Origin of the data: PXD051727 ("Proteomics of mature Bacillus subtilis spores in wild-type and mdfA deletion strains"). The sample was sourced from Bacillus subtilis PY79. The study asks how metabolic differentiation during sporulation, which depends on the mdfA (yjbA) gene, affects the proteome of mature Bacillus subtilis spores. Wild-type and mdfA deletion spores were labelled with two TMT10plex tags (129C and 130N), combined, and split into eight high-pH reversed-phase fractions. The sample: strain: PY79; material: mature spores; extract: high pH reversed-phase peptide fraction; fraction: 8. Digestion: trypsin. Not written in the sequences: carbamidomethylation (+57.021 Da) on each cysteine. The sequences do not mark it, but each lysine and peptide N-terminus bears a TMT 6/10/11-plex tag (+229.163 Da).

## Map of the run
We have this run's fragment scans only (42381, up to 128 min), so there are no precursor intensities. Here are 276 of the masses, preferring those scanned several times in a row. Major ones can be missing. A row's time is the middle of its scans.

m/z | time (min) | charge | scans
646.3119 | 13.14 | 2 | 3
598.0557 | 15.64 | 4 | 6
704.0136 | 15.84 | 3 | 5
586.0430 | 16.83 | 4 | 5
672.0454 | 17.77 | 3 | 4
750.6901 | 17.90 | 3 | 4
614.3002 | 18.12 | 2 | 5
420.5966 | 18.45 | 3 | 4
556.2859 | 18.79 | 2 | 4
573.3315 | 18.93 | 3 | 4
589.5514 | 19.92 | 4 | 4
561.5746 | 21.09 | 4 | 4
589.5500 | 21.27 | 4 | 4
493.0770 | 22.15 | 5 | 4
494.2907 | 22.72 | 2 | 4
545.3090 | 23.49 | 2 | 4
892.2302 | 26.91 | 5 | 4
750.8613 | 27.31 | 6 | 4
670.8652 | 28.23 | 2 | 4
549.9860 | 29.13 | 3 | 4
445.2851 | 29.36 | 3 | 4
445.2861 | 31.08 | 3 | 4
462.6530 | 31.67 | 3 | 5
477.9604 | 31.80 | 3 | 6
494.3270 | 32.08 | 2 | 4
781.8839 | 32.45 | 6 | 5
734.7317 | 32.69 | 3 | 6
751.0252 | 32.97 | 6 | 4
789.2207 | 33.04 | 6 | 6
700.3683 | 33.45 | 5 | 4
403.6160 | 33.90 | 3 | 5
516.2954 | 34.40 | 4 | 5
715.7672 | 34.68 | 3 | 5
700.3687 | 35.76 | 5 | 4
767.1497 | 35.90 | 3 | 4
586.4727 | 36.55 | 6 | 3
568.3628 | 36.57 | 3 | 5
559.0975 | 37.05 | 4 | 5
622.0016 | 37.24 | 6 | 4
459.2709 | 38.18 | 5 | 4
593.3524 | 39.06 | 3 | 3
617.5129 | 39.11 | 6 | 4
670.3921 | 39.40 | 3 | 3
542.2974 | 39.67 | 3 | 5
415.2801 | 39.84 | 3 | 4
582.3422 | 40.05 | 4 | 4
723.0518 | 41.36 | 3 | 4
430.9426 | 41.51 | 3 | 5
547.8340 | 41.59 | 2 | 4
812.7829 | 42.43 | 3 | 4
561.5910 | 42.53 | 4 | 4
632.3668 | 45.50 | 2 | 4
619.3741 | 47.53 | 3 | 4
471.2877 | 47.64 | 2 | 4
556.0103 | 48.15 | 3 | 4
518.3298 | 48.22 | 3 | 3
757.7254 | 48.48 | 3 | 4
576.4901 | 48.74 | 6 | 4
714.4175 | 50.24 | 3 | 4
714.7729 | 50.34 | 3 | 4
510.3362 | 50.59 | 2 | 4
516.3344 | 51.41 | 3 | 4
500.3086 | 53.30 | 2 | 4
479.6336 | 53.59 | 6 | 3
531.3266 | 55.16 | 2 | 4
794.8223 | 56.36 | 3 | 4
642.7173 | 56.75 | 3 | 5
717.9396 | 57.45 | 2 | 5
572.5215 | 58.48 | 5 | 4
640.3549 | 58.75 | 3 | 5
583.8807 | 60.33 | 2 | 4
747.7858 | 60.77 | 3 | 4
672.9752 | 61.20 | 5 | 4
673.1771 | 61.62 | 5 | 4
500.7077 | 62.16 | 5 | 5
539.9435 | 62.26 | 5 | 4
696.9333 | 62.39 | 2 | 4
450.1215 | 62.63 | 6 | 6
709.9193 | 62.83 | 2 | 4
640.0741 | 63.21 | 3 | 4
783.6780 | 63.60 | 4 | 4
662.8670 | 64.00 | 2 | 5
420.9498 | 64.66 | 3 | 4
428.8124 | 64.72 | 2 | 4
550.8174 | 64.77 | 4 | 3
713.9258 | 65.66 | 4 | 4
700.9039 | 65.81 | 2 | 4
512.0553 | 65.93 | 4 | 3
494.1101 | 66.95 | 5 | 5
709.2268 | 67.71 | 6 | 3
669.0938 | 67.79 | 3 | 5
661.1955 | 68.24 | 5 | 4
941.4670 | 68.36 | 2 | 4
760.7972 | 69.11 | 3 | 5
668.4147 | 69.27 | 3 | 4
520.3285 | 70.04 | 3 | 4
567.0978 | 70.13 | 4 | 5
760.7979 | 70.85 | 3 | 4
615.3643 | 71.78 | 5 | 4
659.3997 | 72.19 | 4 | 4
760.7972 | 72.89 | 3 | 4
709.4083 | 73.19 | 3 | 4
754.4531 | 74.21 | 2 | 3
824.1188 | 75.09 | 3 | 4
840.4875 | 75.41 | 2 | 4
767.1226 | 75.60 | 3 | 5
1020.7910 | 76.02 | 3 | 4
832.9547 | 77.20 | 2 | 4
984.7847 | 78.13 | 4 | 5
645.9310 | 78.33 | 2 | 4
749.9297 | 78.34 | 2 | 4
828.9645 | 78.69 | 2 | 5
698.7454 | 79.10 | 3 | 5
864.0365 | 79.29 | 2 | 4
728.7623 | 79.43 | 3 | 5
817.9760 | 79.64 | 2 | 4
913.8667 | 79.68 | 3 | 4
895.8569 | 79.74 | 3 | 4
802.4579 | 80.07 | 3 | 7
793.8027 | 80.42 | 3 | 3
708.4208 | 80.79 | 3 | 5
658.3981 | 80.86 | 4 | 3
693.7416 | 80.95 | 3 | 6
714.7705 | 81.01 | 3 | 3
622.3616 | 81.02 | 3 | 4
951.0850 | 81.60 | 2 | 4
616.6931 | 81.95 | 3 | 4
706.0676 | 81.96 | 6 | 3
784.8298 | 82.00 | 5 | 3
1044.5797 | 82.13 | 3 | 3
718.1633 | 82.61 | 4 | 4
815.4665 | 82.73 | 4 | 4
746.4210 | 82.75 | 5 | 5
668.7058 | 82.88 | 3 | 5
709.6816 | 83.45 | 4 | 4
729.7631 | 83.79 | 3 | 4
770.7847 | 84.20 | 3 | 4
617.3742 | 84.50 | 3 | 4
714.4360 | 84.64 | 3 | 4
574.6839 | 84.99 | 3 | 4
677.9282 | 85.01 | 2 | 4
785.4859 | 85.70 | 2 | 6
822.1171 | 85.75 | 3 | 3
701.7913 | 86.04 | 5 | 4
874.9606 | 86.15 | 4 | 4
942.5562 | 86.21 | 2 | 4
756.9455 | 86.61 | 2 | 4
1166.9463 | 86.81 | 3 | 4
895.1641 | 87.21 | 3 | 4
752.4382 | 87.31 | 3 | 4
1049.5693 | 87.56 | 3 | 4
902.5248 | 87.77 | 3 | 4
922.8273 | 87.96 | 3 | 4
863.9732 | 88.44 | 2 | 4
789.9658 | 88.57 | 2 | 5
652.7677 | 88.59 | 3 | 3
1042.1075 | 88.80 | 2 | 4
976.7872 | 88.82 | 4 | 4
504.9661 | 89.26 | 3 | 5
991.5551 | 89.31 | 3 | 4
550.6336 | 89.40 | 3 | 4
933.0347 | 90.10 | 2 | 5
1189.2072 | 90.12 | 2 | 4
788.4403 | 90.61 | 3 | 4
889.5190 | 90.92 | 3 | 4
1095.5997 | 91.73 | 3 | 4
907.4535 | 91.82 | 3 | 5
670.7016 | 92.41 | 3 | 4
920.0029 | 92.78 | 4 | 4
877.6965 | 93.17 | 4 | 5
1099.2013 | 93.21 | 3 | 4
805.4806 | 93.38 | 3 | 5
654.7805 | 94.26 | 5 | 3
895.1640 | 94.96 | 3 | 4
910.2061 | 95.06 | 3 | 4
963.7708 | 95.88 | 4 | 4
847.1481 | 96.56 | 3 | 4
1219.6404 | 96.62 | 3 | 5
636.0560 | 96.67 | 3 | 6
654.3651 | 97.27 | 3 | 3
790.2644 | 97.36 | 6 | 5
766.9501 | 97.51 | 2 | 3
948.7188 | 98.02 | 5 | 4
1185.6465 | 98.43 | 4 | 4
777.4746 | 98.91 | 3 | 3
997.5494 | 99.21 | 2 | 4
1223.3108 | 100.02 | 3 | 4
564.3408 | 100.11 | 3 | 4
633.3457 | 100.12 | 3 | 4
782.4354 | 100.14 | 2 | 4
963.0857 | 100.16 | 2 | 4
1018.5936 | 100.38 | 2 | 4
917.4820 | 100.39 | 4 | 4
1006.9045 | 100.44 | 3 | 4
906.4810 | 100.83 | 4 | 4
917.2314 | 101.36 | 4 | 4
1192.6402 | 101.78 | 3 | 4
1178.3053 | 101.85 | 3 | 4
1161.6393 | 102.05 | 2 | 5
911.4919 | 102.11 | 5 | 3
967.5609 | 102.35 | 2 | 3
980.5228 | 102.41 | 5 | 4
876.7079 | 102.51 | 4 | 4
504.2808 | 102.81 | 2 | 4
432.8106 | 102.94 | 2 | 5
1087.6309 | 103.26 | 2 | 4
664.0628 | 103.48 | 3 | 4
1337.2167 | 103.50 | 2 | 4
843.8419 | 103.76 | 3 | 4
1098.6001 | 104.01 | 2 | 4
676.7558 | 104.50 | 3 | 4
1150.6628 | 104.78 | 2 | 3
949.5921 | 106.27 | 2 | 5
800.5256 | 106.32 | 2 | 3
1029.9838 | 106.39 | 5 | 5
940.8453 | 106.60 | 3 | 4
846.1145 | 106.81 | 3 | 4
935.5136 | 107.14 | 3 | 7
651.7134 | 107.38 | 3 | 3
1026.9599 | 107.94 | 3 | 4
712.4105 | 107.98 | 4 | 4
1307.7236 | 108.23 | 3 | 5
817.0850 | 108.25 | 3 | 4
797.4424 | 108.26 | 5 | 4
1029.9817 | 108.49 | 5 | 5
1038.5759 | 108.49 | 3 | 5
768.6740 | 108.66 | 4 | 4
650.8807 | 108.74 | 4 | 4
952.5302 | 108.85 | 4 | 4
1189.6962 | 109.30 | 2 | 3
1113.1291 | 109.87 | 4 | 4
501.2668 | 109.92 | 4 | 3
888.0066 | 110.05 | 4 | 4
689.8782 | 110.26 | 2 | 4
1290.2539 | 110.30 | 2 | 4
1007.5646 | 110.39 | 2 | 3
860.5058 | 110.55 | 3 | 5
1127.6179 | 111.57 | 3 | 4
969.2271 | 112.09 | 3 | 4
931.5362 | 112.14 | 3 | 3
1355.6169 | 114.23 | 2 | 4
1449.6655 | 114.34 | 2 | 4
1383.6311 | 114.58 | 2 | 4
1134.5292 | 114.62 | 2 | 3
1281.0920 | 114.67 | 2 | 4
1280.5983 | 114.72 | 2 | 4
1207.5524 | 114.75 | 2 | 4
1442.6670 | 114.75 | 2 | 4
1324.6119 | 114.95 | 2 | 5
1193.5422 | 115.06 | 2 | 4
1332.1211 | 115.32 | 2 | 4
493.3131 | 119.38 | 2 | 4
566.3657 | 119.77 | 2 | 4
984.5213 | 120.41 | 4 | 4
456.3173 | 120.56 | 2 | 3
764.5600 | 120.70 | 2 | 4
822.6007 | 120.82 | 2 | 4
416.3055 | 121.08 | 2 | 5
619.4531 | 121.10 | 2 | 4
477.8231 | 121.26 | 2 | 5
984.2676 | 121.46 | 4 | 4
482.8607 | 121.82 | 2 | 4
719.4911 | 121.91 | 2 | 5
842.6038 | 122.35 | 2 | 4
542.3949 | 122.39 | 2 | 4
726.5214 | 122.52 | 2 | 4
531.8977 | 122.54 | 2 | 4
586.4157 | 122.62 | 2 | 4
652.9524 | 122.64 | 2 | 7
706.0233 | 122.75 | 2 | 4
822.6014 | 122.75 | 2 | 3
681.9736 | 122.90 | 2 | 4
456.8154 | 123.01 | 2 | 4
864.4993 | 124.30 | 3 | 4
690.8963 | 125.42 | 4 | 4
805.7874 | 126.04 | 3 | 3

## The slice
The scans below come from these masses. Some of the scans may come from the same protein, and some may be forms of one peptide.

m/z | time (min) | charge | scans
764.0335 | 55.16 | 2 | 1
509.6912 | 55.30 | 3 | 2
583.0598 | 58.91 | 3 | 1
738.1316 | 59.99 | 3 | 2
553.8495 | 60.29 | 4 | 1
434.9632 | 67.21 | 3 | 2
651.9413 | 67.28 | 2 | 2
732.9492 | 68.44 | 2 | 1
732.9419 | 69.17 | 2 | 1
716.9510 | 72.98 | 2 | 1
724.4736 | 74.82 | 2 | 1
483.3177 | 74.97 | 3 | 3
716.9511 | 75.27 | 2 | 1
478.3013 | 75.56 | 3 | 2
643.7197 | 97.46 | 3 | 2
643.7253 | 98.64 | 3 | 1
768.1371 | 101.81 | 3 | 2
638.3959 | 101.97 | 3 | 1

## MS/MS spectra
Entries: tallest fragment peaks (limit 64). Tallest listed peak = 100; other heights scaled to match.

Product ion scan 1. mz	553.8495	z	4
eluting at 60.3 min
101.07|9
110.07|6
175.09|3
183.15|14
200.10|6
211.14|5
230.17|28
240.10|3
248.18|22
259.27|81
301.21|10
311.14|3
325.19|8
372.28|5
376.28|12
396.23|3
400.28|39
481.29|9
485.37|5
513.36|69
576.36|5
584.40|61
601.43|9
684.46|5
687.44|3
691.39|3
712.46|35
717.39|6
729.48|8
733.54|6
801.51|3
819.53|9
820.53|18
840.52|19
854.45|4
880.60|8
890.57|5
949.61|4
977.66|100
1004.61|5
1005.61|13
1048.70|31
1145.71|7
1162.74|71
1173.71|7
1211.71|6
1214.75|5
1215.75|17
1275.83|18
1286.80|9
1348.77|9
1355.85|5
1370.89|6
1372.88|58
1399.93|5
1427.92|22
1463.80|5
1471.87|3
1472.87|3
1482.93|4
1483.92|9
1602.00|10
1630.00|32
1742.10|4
Sequence: AVIAQQPINAPFKK [0.99]
From: DNA-directed RNA polymerase subunit beta' (rpoC, P37871)
Peak annotations: 101.07 imm(Q); 183.15 int PI-CO; 200.10 int AQ; 211.14 int PI; 230.17 intact tag; 301.21 b1; 325.19 int PIN; 372.28 a2; 376.28 y1; 396.23 int PINA; 400.28 b2; 485.37 a3; 513.36 b3; 584.40 b4; 684.46 a5; 712.46 b5; 733.54 y2; 840.52 b6; 880.60 y3; 977.66 y4; 1048.70 y5; 1145.71 y6-NH3; 1162.74 y6; 1275.83 y7; 1355.85 y8-NH3; 1372.88 y8; 1483.92 y9-NH3

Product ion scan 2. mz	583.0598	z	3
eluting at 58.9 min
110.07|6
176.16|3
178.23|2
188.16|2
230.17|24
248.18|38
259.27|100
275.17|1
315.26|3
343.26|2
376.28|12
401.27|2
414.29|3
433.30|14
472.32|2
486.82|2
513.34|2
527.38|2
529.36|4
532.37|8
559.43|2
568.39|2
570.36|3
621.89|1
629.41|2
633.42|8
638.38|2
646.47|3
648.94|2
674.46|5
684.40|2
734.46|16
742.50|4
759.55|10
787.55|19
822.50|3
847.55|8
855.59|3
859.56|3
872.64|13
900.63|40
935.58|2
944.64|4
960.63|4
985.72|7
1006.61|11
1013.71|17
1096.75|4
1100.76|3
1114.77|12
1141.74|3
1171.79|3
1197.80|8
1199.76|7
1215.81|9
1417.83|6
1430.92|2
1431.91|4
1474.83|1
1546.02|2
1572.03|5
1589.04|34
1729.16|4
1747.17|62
Sequence: SKLLITTVGK [0.99]
From: DNA-directed RNA polymerase subunit beta' (rpoC, P37871)
Peak annotations: 230.17 intact tag; 376.28 y1; 433.30 y2; 532.37 y3; 633.42 y4; 646.47 a2; 648.94 b8-H2O++; 674.46 b2; 734.46 y5; 759.55 a3; 787.55 b3; 847.55 y6; 872.64 a4; 900.63 b4; 960.63 y7; 985.72 a5; 1013.71 b5; 1096.75 b6-H2O; 1114.77 b6; 1197.80 b7-H2O; 1215.81 b7; 1747.17 p

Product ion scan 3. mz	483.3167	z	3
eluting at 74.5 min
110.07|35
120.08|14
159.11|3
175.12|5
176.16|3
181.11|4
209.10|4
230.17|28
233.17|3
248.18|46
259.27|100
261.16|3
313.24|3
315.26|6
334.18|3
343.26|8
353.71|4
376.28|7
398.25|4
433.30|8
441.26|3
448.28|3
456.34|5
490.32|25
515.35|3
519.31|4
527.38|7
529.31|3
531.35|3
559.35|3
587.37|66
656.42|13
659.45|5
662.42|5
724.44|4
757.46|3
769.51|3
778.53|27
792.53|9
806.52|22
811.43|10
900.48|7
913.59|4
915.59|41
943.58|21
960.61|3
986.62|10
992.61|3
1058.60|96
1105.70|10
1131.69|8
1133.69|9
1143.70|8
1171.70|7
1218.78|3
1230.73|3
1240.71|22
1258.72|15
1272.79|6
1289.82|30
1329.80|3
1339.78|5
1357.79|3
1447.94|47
Sequence: IIAEIFKR [0.90]
From: DNA-directed RNA polymerase subunit beta' (rpoC, P37871)
Peak annotations: 120.08 imm(F); 175.12 y1; 230.17 intact tag; 315.26 a1; 343.26 b1; 456.34 b2; 515.35 y2-NH3; 527.38 b3; 656.42 b4; 662.42 y3-NH3; 769.51 b5; 792.53 y4; 992.61 y6; 1105.70 y7; 1447.94 p

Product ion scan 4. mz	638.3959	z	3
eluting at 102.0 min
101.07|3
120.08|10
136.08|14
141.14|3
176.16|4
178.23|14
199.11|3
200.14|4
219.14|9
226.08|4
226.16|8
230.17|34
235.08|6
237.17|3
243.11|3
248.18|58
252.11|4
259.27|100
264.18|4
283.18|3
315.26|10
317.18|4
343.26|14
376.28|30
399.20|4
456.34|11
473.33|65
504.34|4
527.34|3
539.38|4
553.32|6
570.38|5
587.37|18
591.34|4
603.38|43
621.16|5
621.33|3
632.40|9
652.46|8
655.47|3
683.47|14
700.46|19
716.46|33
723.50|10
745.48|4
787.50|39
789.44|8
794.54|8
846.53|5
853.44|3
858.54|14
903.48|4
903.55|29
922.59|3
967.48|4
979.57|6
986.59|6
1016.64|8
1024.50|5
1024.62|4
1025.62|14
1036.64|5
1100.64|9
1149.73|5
Sequence: ILM[Oxidation]LAAQNILNPK [0.99]
From: DNA-directed RNA polymerase subunit beta' (rpoC, P37871)
Peak annotations: 101.07 imm(Q); 230.17 intact tag; 237.17 y2++; 243.11 int QN; 315.26 a1; 343.26 b1; 376.28 y1; 456.34 b2; 473.33 y2; 539.38 b3-CH4SO; 587.37 y3; 603.38 b3; 632.40 p-H2O+++; 652.46 b4-CH4SO; 700.46 y4; 716.46 b4; 723.50 b5-CH4SO; 787.50 b5; 794.54 b6-CH4SO; 858.54 b6; 922.59 b7-CH4SO; 986.59 b7; 1036.64 b8-CH4SO; 1100.64 b8; 1149.73 b9-CH4SO

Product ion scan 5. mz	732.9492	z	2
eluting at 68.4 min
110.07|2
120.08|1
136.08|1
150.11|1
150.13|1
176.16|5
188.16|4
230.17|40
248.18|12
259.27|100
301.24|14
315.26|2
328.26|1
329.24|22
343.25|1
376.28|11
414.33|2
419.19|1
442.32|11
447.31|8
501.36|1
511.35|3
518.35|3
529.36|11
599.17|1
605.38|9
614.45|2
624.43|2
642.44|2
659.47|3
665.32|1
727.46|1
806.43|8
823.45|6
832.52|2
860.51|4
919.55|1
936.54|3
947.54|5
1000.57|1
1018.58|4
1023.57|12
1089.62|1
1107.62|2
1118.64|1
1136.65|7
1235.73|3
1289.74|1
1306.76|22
Sequence: VISIW[Dioxidation]SAAK [0.90]
From: DNA-directed RNA polymerase subunit beta' (rpoC, P37871)
Peak annotations: 230.17 intact tag; 301.24 a1; 329.24 b1; 376.28 y1; 414.33 a2; 419.19 int SIW[Dioxidation]; 442.32 b2; 447.31 y2; 501.36 a3; 511.35 b3-H2O; 518.35 y3; 529.36 b3; 605.38 y4; 614.45 a4; 624.43 b4-H2O; 642.44 b4; 806.43 y5-NH3; 823.45 y5; 832.52 a5; 860.51 b5; 919.55 a6; 936.54 y6; 947.54 b6; 1000.57 b7-H2O; 1018.58 b7; 1023.57 y7; 1089.62 b8; 1118.64 y8-H2O; 1136.65 y8

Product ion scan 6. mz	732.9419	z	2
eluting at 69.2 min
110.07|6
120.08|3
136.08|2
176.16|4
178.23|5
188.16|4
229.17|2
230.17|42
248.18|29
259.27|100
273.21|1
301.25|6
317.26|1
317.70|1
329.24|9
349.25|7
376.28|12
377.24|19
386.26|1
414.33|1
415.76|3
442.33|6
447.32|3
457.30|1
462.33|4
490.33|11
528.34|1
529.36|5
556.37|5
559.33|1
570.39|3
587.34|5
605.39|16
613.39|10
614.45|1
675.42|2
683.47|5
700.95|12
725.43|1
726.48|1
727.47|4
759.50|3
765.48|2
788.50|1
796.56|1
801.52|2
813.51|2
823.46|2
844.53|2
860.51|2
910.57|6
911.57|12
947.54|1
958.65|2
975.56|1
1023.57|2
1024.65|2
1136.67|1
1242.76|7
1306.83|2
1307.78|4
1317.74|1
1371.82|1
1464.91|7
The same precursor as scan 5. The peaks in common include that scan's b5, b6, y1, y2, y4, y5, y7 and y8.
Sequence: VISIW[Dioxidation]SAAK [0.90]
From: DNA-directed RNA polymerase subunit beta' (rpoC, P37871)
Peak annotations: 230.17 intact tag; 301.25 a1; 329.24 b1; 376.28 y1; 414.33 a2; 442.33 b2; 447.32 y2; 529.36 b3; 605.39 y4; 823.46 y5; 860.51 b5; 947.54 b6; 1023.57 y7; 1136.67 y8

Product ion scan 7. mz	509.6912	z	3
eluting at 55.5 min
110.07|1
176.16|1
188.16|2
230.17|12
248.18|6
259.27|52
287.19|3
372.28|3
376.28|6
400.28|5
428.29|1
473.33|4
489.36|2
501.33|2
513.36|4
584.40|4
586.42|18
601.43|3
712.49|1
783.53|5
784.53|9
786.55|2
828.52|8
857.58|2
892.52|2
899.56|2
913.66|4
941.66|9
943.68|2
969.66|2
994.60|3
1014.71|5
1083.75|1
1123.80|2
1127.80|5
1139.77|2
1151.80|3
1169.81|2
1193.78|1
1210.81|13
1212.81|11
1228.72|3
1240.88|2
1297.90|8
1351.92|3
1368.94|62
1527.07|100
Sequence: GILAKPLK [0.99]
From: DNA-directed RNA polymerase subunit beta' (rpoC, P37871)
Peak annotations: 230.17 intact tag; 287.19 b1; 372.28 a2; 376.28 y1; 400.28 b2; 489.36 y2; 513.36 b3; 584.40 b4; 586.42 y3; 913.66 a5; 941.66 b5; 943.68 y4; 1014.71 y5; 1123.80 a7; 1127.80 y6; 1151.80 b7; 1240.88 y7; 1527.07 p

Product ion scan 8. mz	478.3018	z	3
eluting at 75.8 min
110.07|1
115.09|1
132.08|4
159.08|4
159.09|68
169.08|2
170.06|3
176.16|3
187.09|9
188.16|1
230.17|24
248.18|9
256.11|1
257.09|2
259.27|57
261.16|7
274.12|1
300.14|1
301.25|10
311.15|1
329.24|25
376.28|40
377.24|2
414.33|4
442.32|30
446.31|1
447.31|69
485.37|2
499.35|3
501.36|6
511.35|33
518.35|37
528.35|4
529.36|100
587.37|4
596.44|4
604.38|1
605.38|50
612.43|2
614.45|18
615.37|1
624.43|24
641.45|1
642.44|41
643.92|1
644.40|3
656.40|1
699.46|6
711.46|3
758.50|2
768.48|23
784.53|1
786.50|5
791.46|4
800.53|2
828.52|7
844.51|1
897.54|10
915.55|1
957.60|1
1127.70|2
Compared with scan 6, the neutral mass is about 31.99 Da lighter. Recurring here: that scan's b1, b2, b3, y1, y2 and y4. Moved by the same mass: that scan's b5 to 828.52, b6 to 915.55, y5 to 791.46.
Sequence: VISIWSAAK [0.99]
From: DNA-directed RNA polymerase subunit beta' (rpoC, P37871)
Peak annotations: 159.08 int SA; 159.09 imm(W); 230.17 intact tag; 256.11 int WS-H2O; 274.12 int WS; 301.25 a1; 329.24 b1; 376.28 y1; 414.33 a2; 442.32 b2; 447.31 y2; 501.36 a3; 511.35 b3-H2O; 518.35 y3; 529.36 b3; 587.37 y4-H2O; 605.38 y4; 614.45 a4; 624.43 b4-H2O; 642.44 b4; 791.46 y5; 800.53 a5; 828.52 b5; 897.54 b6-H2O; 915.55 b6

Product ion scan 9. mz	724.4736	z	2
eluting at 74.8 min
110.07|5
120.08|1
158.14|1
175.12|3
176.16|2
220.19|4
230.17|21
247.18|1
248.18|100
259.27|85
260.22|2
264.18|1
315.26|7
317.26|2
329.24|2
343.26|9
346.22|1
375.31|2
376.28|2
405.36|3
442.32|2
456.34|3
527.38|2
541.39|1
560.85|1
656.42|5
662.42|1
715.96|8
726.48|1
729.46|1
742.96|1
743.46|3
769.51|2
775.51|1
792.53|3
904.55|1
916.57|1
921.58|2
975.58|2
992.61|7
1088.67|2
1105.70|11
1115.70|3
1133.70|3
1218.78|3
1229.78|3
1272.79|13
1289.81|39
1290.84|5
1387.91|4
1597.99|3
Same neutral mass as scan 3, in a different charge state and at about the same time. Shared peaks include scan 3's b2, b3, b4, b5, y1, y4, y6 and y7.
Sequence: IIAEIFKR [0.99]
From: DNA-directed RNA polymerase subunit beta' (rpoC, P37871)
Peak annotations: 120.08 imm(F); 175.12 y1; 230.17 intact tag; 315.26 a1; 343.26 b1; 456.34 b2; 527.38 b3; 656.42 b4; 662.42 y3-NH3; 715.96 p-NH3++; 769.51 b5; 775.51 y4-NH3; 792.53 y4; 904.55 y5-NH3; 916.57 b6; 921.58 y5; 975.58 y6-NH3; 992.61 y6; 1088.67 y7-NH3; 1105.70 y7

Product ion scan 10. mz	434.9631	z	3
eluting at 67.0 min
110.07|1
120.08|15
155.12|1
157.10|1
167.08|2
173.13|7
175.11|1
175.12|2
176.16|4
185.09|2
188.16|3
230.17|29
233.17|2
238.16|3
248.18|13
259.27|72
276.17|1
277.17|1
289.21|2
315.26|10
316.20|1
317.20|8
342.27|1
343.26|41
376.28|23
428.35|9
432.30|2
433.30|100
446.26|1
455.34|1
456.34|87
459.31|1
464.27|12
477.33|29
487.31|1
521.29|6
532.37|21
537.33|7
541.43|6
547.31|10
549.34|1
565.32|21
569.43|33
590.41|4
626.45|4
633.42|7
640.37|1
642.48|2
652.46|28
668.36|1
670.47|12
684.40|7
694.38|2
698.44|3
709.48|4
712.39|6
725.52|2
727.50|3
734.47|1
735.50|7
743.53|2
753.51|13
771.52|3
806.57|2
Compared with scan 2, the neutral mass is about 444.29 Da lighter. The peaks in common include scan 2's y1, y2, y3, y4 and y5. Shifted by that mass: that scan's b3 to 343.26 (b1 here), b4 to 456.34 (b2 here), b5 to 569.43 (b3 here), b6 to 670.47 (b4 here), b7 to 771.52 (b5 here).
Sequence: LLITTVGK [0.99]
From: DNA-directed RNA polymerase subunit beta' (rpoC, P37871)
Peak annotations: 157.10 int VG; 230.17 intact tag; 315.26 a1; 343.26 b1; 376.28 y1; 428.35 a2; 433.30 y2; 456.34 b2; 532.37 y3; 541.43 a3; 569.43 b3; 633.42 y4; 642.48 a4; 652.46 b4-H2O; 670.47 b4; 734.47 y5; 743.53 a5; 753.51 b5-H2O; 771.52 b5

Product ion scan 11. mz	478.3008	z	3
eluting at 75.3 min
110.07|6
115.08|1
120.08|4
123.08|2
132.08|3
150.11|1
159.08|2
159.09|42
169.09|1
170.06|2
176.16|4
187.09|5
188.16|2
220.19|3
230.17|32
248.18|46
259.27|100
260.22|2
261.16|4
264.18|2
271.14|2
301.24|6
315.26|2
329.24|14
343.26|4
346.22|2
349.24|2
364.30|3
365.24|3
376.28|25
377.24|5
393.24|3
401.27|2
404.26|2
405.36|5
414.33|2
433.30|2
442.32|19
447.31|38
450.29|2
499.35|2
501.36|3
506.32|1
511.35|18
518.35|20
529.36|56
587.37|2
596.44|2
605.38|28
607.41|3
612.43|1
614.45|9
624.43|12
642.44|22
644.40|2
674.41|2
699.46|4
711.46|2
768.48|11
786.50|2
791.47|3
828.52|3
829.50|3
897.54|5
Same precursor as scan 8. The peaks in common include that scan's b3, b4, b5, y1, y2, y3, y4 and y5.
Sequence: VISIWSAAK [0.99]
From: DNA-directed RNA polymerase subunit beta' (rpoC, P37871)
Peak annotations: 159.08 int SA; 159.09 imm(W); 230.17 intact tag; 301.24 a1; 329.24 b1; 376.28 y1; 414.33 a2; 442.32 b2; 447.31 y2; 501.36 a3; 511.35 b3-H2O; 518.35 y3; 529.36 b3; 587.37 y4-H2O; 605.38 y4; 614.45 a4; 624.43 b4-H2O; 642.44 b4; 791.47 y5; 828.52 b5; 897.54 b6-H2O

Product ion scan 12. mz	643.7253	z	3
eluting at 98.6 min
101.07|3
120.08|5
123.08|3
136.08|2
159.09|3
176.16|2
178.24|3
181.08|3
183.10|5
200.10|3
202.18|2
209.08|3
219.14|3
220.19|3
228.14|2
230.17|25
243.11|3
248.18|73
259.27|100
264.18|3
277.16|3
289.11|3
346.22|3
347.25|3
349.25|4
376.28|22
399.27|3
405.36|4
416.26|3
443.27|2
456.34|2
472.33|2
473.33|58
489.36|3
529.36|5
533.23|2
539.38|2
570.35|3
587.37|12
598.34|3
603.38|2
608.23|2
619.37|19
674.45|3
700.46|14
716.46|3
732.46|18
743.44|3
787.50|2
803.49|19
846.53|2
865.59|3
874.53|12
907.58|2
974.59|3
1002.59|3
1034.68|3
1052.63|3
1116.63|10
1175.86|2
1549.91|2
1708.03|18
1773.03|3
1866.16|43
Compared with scan 4, this peptide measures about 15.99 Da heavier. Shared peaks include scan 4's b2, y1, y2, y3 and y4. Shifted by that mass: scan 4's b3 to 619.37, b4 to 732.46, b5 to 803.49, b6 to 874.53, b7 to 1002.59.
Sequence: ILM[Dioxidation]LAAQNILNPK [0.90]
From: DNA-directed RNA polymerase subunit beta' (rpoC, P37871)
Peak annotations: 230.17 intact tag; 376.28 y1; 456.34 b2; 473.33 y2; 570.35 y3-NH3; 587.37 y3; 619.37 b3; 700.46 y4; 732.46 b4; 803.49 b5; 846.53 a6; 874.53 b6; 1002.59 b7; 1116.63 b8

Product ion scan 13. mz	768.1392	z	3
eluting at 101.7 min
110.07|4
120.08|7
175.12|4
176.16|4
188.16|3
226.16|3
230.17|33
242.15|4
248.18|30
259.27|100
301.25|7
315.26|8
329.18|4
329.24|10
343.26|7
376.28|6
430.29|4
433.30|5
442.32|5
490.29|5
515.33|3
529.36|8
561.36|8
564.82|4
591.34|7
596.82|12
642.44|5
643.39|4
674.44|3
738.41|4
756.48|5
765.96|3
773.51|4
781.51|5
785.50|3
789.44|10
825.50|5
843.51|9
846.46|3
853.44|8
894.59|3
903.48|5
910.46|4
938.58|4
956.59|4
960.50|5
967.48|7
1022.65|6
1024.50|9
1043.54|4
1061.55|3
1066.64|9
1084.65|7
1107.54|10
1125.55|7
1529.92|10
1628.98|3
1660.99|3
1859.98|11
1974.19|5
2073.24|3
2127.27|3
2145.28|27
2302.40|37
Relative to scan 8, the neutral mass is about 869.51 Da heavier. Recurring here: that scan's b1, b2, b3, b4 and y1. Moved by the same mass: that scan's y5 to 1660.99 (y11 here).
Sequence: VISIWSAAKDVIQGK [0.99]
From: DNA-directed RNA polymerase subunit beta' (rpoC, P37871)
Peak annotations: 230.17 intact tag; 301.25 a1; 329.24 b1; 376.28 y1; 433.30 y2; 442.32 b2; 529.36 b3; 561.36 y3; 642.44 b4; 674.44 y4; 773.51 y5; 1529.92 b10; 1628.98 b11; 1660.99 y11; 1974.19 y14

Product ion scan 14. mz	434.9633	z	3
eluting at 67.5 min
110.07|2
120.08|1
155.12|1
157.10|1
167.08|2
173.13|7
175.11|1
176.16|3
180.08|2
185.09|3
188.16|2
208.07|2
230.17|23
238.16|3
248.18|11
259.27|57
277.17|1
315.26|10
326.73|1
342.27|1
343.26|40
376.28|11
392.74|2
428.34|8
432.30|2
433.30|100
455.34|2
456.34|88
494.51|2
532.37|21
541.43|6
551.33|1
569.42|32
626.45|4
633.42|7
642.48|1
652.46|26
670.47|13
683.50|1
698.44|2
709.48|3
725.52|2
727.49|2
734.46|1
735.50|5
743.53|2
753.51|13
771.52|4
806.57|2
Same precursor as scan 10. Shared peaks include that scan's b3, b4, b5, y1, y2, y3, y4 and y5.
Sequence: LLITTVGK [0.99]
From: DNA-directed RNA polymerase subunit beta' (rpoC, P37871)
Peak annotations: 157.10 int VG; 230.17 intact tag; 315.26 a1; 343.26 b1; 376.28 y1; 428.34 a2; 433.30 y2; 456.34 b2; 532.37 y3; 541.43 a3; 569.42 b3; 633.42 y4; 642.48 a4; 652.46 b4-H2O; 670.47 b4; 734.46 y5; 743.53 a5; 753.51 b5-H2O; 771.52 b5

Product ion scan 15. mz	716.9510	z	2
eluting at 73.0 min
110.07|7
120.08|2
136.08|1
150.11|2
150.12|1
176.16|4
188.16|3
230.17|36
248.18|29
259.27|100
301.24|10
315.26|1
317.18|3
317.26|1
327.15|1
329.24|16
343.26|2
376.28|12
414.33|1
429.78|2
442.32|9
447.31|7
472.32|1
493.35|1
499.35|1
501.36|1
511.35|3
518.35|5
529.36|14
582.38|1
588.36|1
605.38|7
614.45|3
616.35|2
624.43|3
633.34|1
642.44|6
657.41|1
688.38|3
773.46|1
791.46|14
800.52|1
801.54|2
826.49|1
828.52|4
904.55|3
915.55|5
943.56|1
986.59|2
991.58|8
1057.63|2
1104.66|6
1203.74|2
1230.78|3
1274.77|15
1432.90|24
Same neutral mass as scan 8, at another charge, but 3 min earlier. Recurring here: scan 8's b4, b5, b6, y1, y2, y3, y4 and y5.
Sequence: VISIWSAAK [0.99]
From: DNA-directed RNA polymerase subunit beta' (rpoC, P37871)
Peak annotations: 230.17 intact tag; 301.24 a1; 329.24 b1; 376.28 y1; 414.33 a2; 442.32 b2; 447.31 y2; 501.36 a3; 511.35 b3-H2O; 518.35 y3; 529.36 b3; 588.36 y4-NH3; 605.38 y4; 614.45 a4; 624.43 b4-H2O; 642.44 b4; 791.46 y5; 800.52 a5; 828.52 b5; 904.55 y6; 915.55 b6; 986.59 b7; 991.58 y7; 1057.63 b8; 1104.66 y8; 1432.90 p

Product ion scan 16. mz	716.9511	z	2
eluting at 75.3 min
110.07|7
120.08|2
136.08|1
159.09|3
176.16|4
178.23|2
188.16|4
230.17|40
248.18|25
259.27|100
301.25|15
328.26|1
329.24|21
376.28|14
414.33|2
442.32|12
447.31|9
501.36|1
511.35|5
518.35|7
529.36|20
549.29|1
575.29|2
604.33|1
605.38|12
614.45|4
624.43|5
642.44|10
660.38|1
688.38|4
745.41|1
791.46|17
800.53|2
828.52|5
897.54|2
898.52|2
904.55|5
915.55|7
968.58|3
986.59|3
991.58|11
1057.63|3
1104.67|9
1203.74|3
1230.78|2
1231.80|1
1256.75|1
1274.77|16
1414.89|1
The same precursor as scan 15, but 2 min later. The peaks in common include that scan's y1, y2, y3, y4, y5, y6, y7 and y8.
Sequence: VISIWSAAK [0.99]
From: DNA-directed RNA polymerase subunit beta' (rpoC, P37871)
Peak annotations: 159.09 imm(W); 230.17 intact tag; 301.25 a1; 329.24 b1; 376.28 y1; 414.33 a2; 442.32 b2; 447.31 y2; 501.36 a3; 511.35 b3-H2O; 518.35 y3; 529.36 b3; 605.38 y4; 614.45 a4; 624.43 b4-H2O; 642.44 b4; 791.46 y5; 800.53 a5; 828.52 b5; 897.54 b6-H2O; 904.55 y6; 915.55 b6; 968.58 b7-H2O; 986.59 b7; 991.58 y7; 1057.63 b8; 1104.67 y8

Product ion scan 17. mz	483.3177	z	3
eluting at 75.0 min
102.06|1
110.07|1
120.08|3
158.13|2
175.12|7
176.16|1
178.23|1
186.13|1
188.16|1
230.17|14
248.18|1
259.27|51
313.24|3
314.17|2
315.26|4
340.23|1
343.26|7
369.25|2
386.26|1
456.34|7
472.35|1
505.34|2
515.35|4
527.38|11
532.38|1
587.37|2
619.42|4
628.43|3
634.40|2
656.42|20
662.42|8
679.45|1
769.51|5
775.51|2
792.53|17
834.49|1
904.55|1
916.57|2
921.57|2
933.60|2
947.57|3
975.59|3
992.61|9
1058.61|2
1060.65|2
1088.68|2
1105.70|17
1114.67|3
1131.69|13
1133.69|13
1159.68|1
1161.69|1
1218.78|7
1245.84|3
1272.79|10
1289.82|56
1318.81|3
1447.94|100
The same neutral mass as scan 9, in a different charge state and at about the same time. The peaks in common include that scan's b4, b5, b6, y1, y4, y5, y6 and y7.
Sequence: IIAEIFKR [0.99]
From: DNA-directed RNA polymerase subunit beta' (rpoC, P37871)
Peak annotations: 102.06 imm(E); 120.08 imm(F); 175.12 y1; 230.17 intact tag; 314.17 int IAE; 315.26 a1; 340.23 y3++; 343.26 b1; 456.34 b2; 515.35 y2-NH3; 527.38 b3; 532.38 y2; 628.43 a4; 656.42 b4; 662.42 y3-NH3; 679.45 y3; 769.51 b5; 775.51 y4-NH3; 792.53 y4; 904.55 y5-NH3; 916.57 b6; 921.57 y5; 975.59 y6-NH3; 992.61 y6; 1088.68 y7-NH3; 1105.70 y7; 1447.94 p

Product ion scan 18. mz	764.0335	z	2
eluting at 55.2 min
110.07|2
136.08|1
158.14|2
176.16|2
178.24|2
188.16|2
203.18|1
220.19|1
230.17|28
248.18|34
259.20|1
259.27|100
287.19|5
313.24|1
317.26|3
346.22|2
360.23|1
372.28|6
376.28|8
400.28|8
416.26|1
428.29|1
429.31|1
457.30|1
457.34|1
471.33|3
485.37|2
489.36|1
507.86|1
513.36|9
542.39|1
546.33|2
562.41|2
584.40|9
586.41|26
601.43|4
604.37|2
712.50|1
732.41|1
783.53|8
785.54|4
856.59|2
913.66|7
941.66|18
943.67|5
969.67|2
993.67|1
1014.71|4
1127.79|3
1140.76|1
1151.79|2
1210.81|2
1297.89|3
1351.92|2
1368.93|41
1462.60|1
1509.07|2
Same neutral mass as scan 7, at another charge and at about the same time. Shared peaks include scan 7's b5, b7, y1, y2, y3, y4, y5 and y6.
Sequence: GILAKPLK [0.99]
From: DNA-directed RNA polymerase subunit beta' (rpoC, P37871)
Peak annotations: 230.17 intact tag; 259.20 a1; 287.19 b1; 372.28 a2; 376.28 y1; 400.28 b2; 471.33 b5++; 485.37 a3; 489.36 y2; 507.86 y5++; 513.36 b3; 542.39 int LAK; 584.40 b4; 586.41 y3; 913.66 a5; 941.66 b5; 943.67 y4; 1014.71 y5; 1127.79 y6; 1151.79 b7

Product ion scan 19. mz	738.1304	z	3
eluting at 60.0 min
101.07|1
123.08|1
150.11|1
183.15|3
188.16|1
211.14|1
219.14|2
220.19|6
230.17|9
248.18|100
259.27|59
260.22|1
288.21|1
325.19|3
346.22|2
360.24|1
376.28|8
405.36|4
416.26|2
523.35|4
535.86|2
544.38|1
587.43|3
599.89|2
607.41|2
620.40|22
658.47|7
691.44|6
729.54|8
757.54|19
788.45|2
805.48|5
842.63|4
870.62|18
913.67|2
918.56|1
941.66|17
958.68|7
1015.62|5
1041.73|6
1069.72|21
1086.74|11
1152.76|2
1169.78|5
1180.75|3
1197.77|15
Sequence: KAVIAQQPINAPFK [0.99]
From: DNA-directed RNA polymerase subunit beta' (rpoC, P37871)
Peak annotations: 101.07 imm(Q); 183.15 int PI-CO; 211.14 int PI; 230.17 intact tag; 325.19 int PIN; 346.22 y4++; 376.28 y1; 523.35 y2; 587.43 b1; 620.40 y3; 658.47 b2; 691.44 y4; 729.54 a3; 757.54 b3; 788.45 y5-NH3; 805.48 y5; 842.63 a4; 870.62 b4; 918.56 y6; 941.66 b5; 1015.62 y7; 1069.72 b6; 1169.78 a7; 1180.75 b7-NH3; 1197.77 b7

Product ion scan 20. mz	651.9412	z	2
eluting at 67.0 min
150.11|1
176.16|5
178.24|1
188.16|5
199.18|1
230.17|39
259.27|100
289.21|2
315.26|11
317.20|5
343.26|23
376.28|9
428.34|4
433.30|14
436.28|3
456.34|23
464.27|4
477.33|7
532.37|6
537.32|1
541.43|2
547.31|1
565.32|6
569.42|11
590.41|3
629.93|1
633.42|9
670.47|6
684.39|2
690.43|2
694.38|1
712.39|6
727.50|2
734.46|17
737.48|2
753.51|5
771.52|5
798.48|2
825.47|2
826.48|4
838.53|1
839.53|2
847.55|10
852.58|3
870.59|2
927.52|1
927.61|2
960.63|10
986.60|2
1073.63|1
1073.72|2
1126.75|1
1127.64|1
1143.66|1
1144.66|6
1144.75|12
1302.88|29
Same neutral mass as scan 14, in a different charge state and at about the same time. The peaks in common include that scan's b3, b4, b5, y1, y2, y3, y4 and y5.
Sequence: LLITTVGK [0.99]
From: DNA-directed RNA polymerase subunit beta' (rpoC, P37871)
Peak annotations: 230.17 intact tag; 315.26 a1; 343.26 b1; 376.28 y1; 428.34 a2; 433.30 y2; 456.34 b2; 532.37 y3; 541.43 a3; 569.42 b3; 633.42 y4; 670.47 b4; 734.46 y5; 753.51 b5-H2O; 771.52 b5; 847.55 y6; 852.58 b6-H2O; 870.59 b6; 927.61 b7; 960.63 y7; 1302.88 p
Apparently also in the isolation window: SFTFITK, charge 2, m/z 651.40; its peaks: 464.27 b2; 477.33 y2; 565.32 b3; 590.41 y3; 712.39 b4; 737.48 y4; 825.47 b5; 838.53 y5

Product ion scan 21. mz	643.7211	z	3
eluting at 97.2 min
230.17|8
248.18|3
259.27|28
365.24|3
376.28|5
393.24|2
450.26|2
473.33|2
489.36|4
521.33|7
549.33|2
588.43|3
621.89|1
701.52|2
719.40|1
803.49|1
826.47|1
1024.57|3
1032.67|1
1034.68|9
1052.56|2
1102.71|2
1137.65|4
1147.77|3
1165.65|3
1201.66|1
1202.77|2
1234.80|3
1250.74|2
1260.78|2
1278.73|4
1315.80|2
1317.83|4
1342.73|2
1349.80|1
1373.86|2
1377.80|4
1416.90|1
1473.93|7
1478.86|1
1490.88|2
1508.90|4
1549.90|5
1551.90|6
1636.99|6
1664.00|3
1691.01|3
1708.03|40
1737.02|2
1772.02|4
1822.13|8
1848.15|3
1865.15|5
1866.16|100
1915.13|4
Sequence: unknown

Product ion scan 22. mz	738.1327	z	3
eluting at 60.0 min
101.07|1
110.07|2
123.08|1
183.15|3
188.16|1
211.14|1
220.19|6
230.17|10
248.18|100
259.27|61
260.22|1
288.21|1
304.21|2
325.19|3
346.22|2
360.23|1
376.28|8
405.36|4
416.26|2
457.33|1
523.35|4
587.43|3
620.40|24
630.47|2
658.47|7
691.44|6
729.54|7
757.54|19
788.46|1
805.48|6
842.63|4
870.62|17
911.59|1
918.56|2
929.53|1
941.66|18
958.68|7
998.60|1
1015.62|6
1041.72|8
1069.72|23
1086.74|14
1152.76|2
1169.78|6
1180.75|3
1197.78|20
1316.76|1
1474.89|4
The same precursor as scan 19 and at about the same time. The peaks in common include that scan's y1, y2, y3, y4, y4++, y5, y6 and y7.
Sequence: KAVIAQQPINAPFK [0.99]
From: DNA-directed RNA polymerase subunit beta' (rpoC, P37871)
Peak annotations: 101.07 imm(Q); 183.15 int PI-CO; 211.14 int PI; 230.17 intact tag; 325.19 int PIN; 346.22 y4++; 376.28 y1; 523.35 y2; 587.43 b1; 620.40 y3; 630.47 a2; 658.47 b2; 691.44 y4; 729.54 a3; 757.54 b3; 788.46 y5-NH3; 805.48 y5; 842.63 a4; 870.62 b4; 918.56 y6; 941.66 b5; 998.60 y7-NH3; 1015.62 y7; 1041.72 a6; 1069.72 b6; 1169.78 a7; 1180.75 b7-NH3; 1197.78 b7

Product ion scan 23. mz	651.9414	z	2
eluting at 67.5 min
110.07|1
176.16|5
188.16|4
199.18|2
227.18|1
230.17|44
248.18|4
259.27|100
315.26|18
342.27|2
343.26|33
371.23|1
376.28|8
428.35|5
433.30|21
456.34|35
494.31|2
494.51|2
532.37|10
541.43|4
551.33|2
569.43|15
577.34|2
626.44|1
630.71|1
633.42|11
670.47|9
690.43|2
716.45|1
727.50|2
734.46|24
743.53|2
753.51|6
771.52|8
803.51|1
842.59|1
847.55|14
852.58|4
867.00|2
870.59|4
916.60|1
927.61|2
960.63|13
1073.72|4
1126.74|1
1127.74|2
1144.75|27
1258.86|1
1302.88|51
The same neutral mass as scan 14, at another charge and at about the same time. Shared peaks include that scan's b3, b4, b5, y1, y2, y3, y4 and y5.
Sequence: LLITTVGK [0.99]
From: DNA-directed RNA polymerase subunit beta' (rpoC, P37871)
Peak annotations: 199.18 int LI-CO; 227.18 int LI; 230.17 intact tag; 315.26 a1; 343.26 b1; 376.28 y1; 428.35 a2; 433.30 y2; 456.34 b2; 532.37 y3; 541.43 a3; 569.43 b3; 633.42 y4; 670.47 b4; 716.45 y5-H2O; 734.46 y5; 743.53 a5; 753.51 b5-H2O; 771.52 b5; 842.59 a6; 847.55 y6; 852.58 b6-H2O; 870.59 b6; 927.61 b7; 960.63 y7; 1302.88 p

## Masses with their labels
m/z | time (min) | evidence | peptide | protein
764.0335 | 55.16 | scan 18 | GILAKPLK | rpoC
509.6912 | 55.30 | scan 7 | GILAKPLK | rpoC
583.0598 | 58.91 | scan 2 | SKLLITTVGK | rpoC
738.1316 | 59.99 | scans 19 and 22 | KAVIAQQPINAPFK | rpoC
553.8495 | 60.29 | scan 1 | AVIAQQPINAPFKK | rpoC
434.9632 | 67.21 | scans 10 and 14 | LLITTVGK | rpoC
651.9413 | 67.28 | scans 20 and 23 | LLITTVGK | rpoC
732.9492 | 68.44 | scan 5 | VISIW[Dioxidation]SAAK | rpoC
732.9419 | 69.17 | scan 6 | VISIW[Dioxidation]SAAK | rpoC
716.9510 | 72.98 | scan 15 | VISIWSAAK | rpoC
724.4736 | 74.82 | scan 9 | IIAEIFKR | rpoC
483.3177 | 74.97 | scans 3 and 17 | IIAEIFKR | rpoC
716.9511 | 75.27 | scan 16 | VISIWSAAK | rpoC
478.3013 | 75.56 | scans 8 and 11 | VISIWSAAK | rpoC
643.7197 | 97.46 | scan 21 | unknown | -
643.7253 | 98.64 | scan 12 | ILM[Dioxidation]LAAQNILNPK | rpoC
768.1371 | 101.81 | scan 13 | VISIWSAAKDVIQGK | rpoC
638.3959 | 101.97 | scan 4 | ILM[Oxidation]LAAQNILNPK | rpoC

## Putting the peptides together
- Scans 1, 2, 3, 4, 5, 6, 7, 8, 9, 10, 11, 12, 13, 14, 15, 16, 17, 18, 19, 20, 22 and 23: 9 peptides of DNA-directed RNA polymerase subunit beta' (rpoC, P37871). These scans cover residues 471-483, 555-564, 603-617, 623-630, 701-715 and 823-830 of its 1199 residues.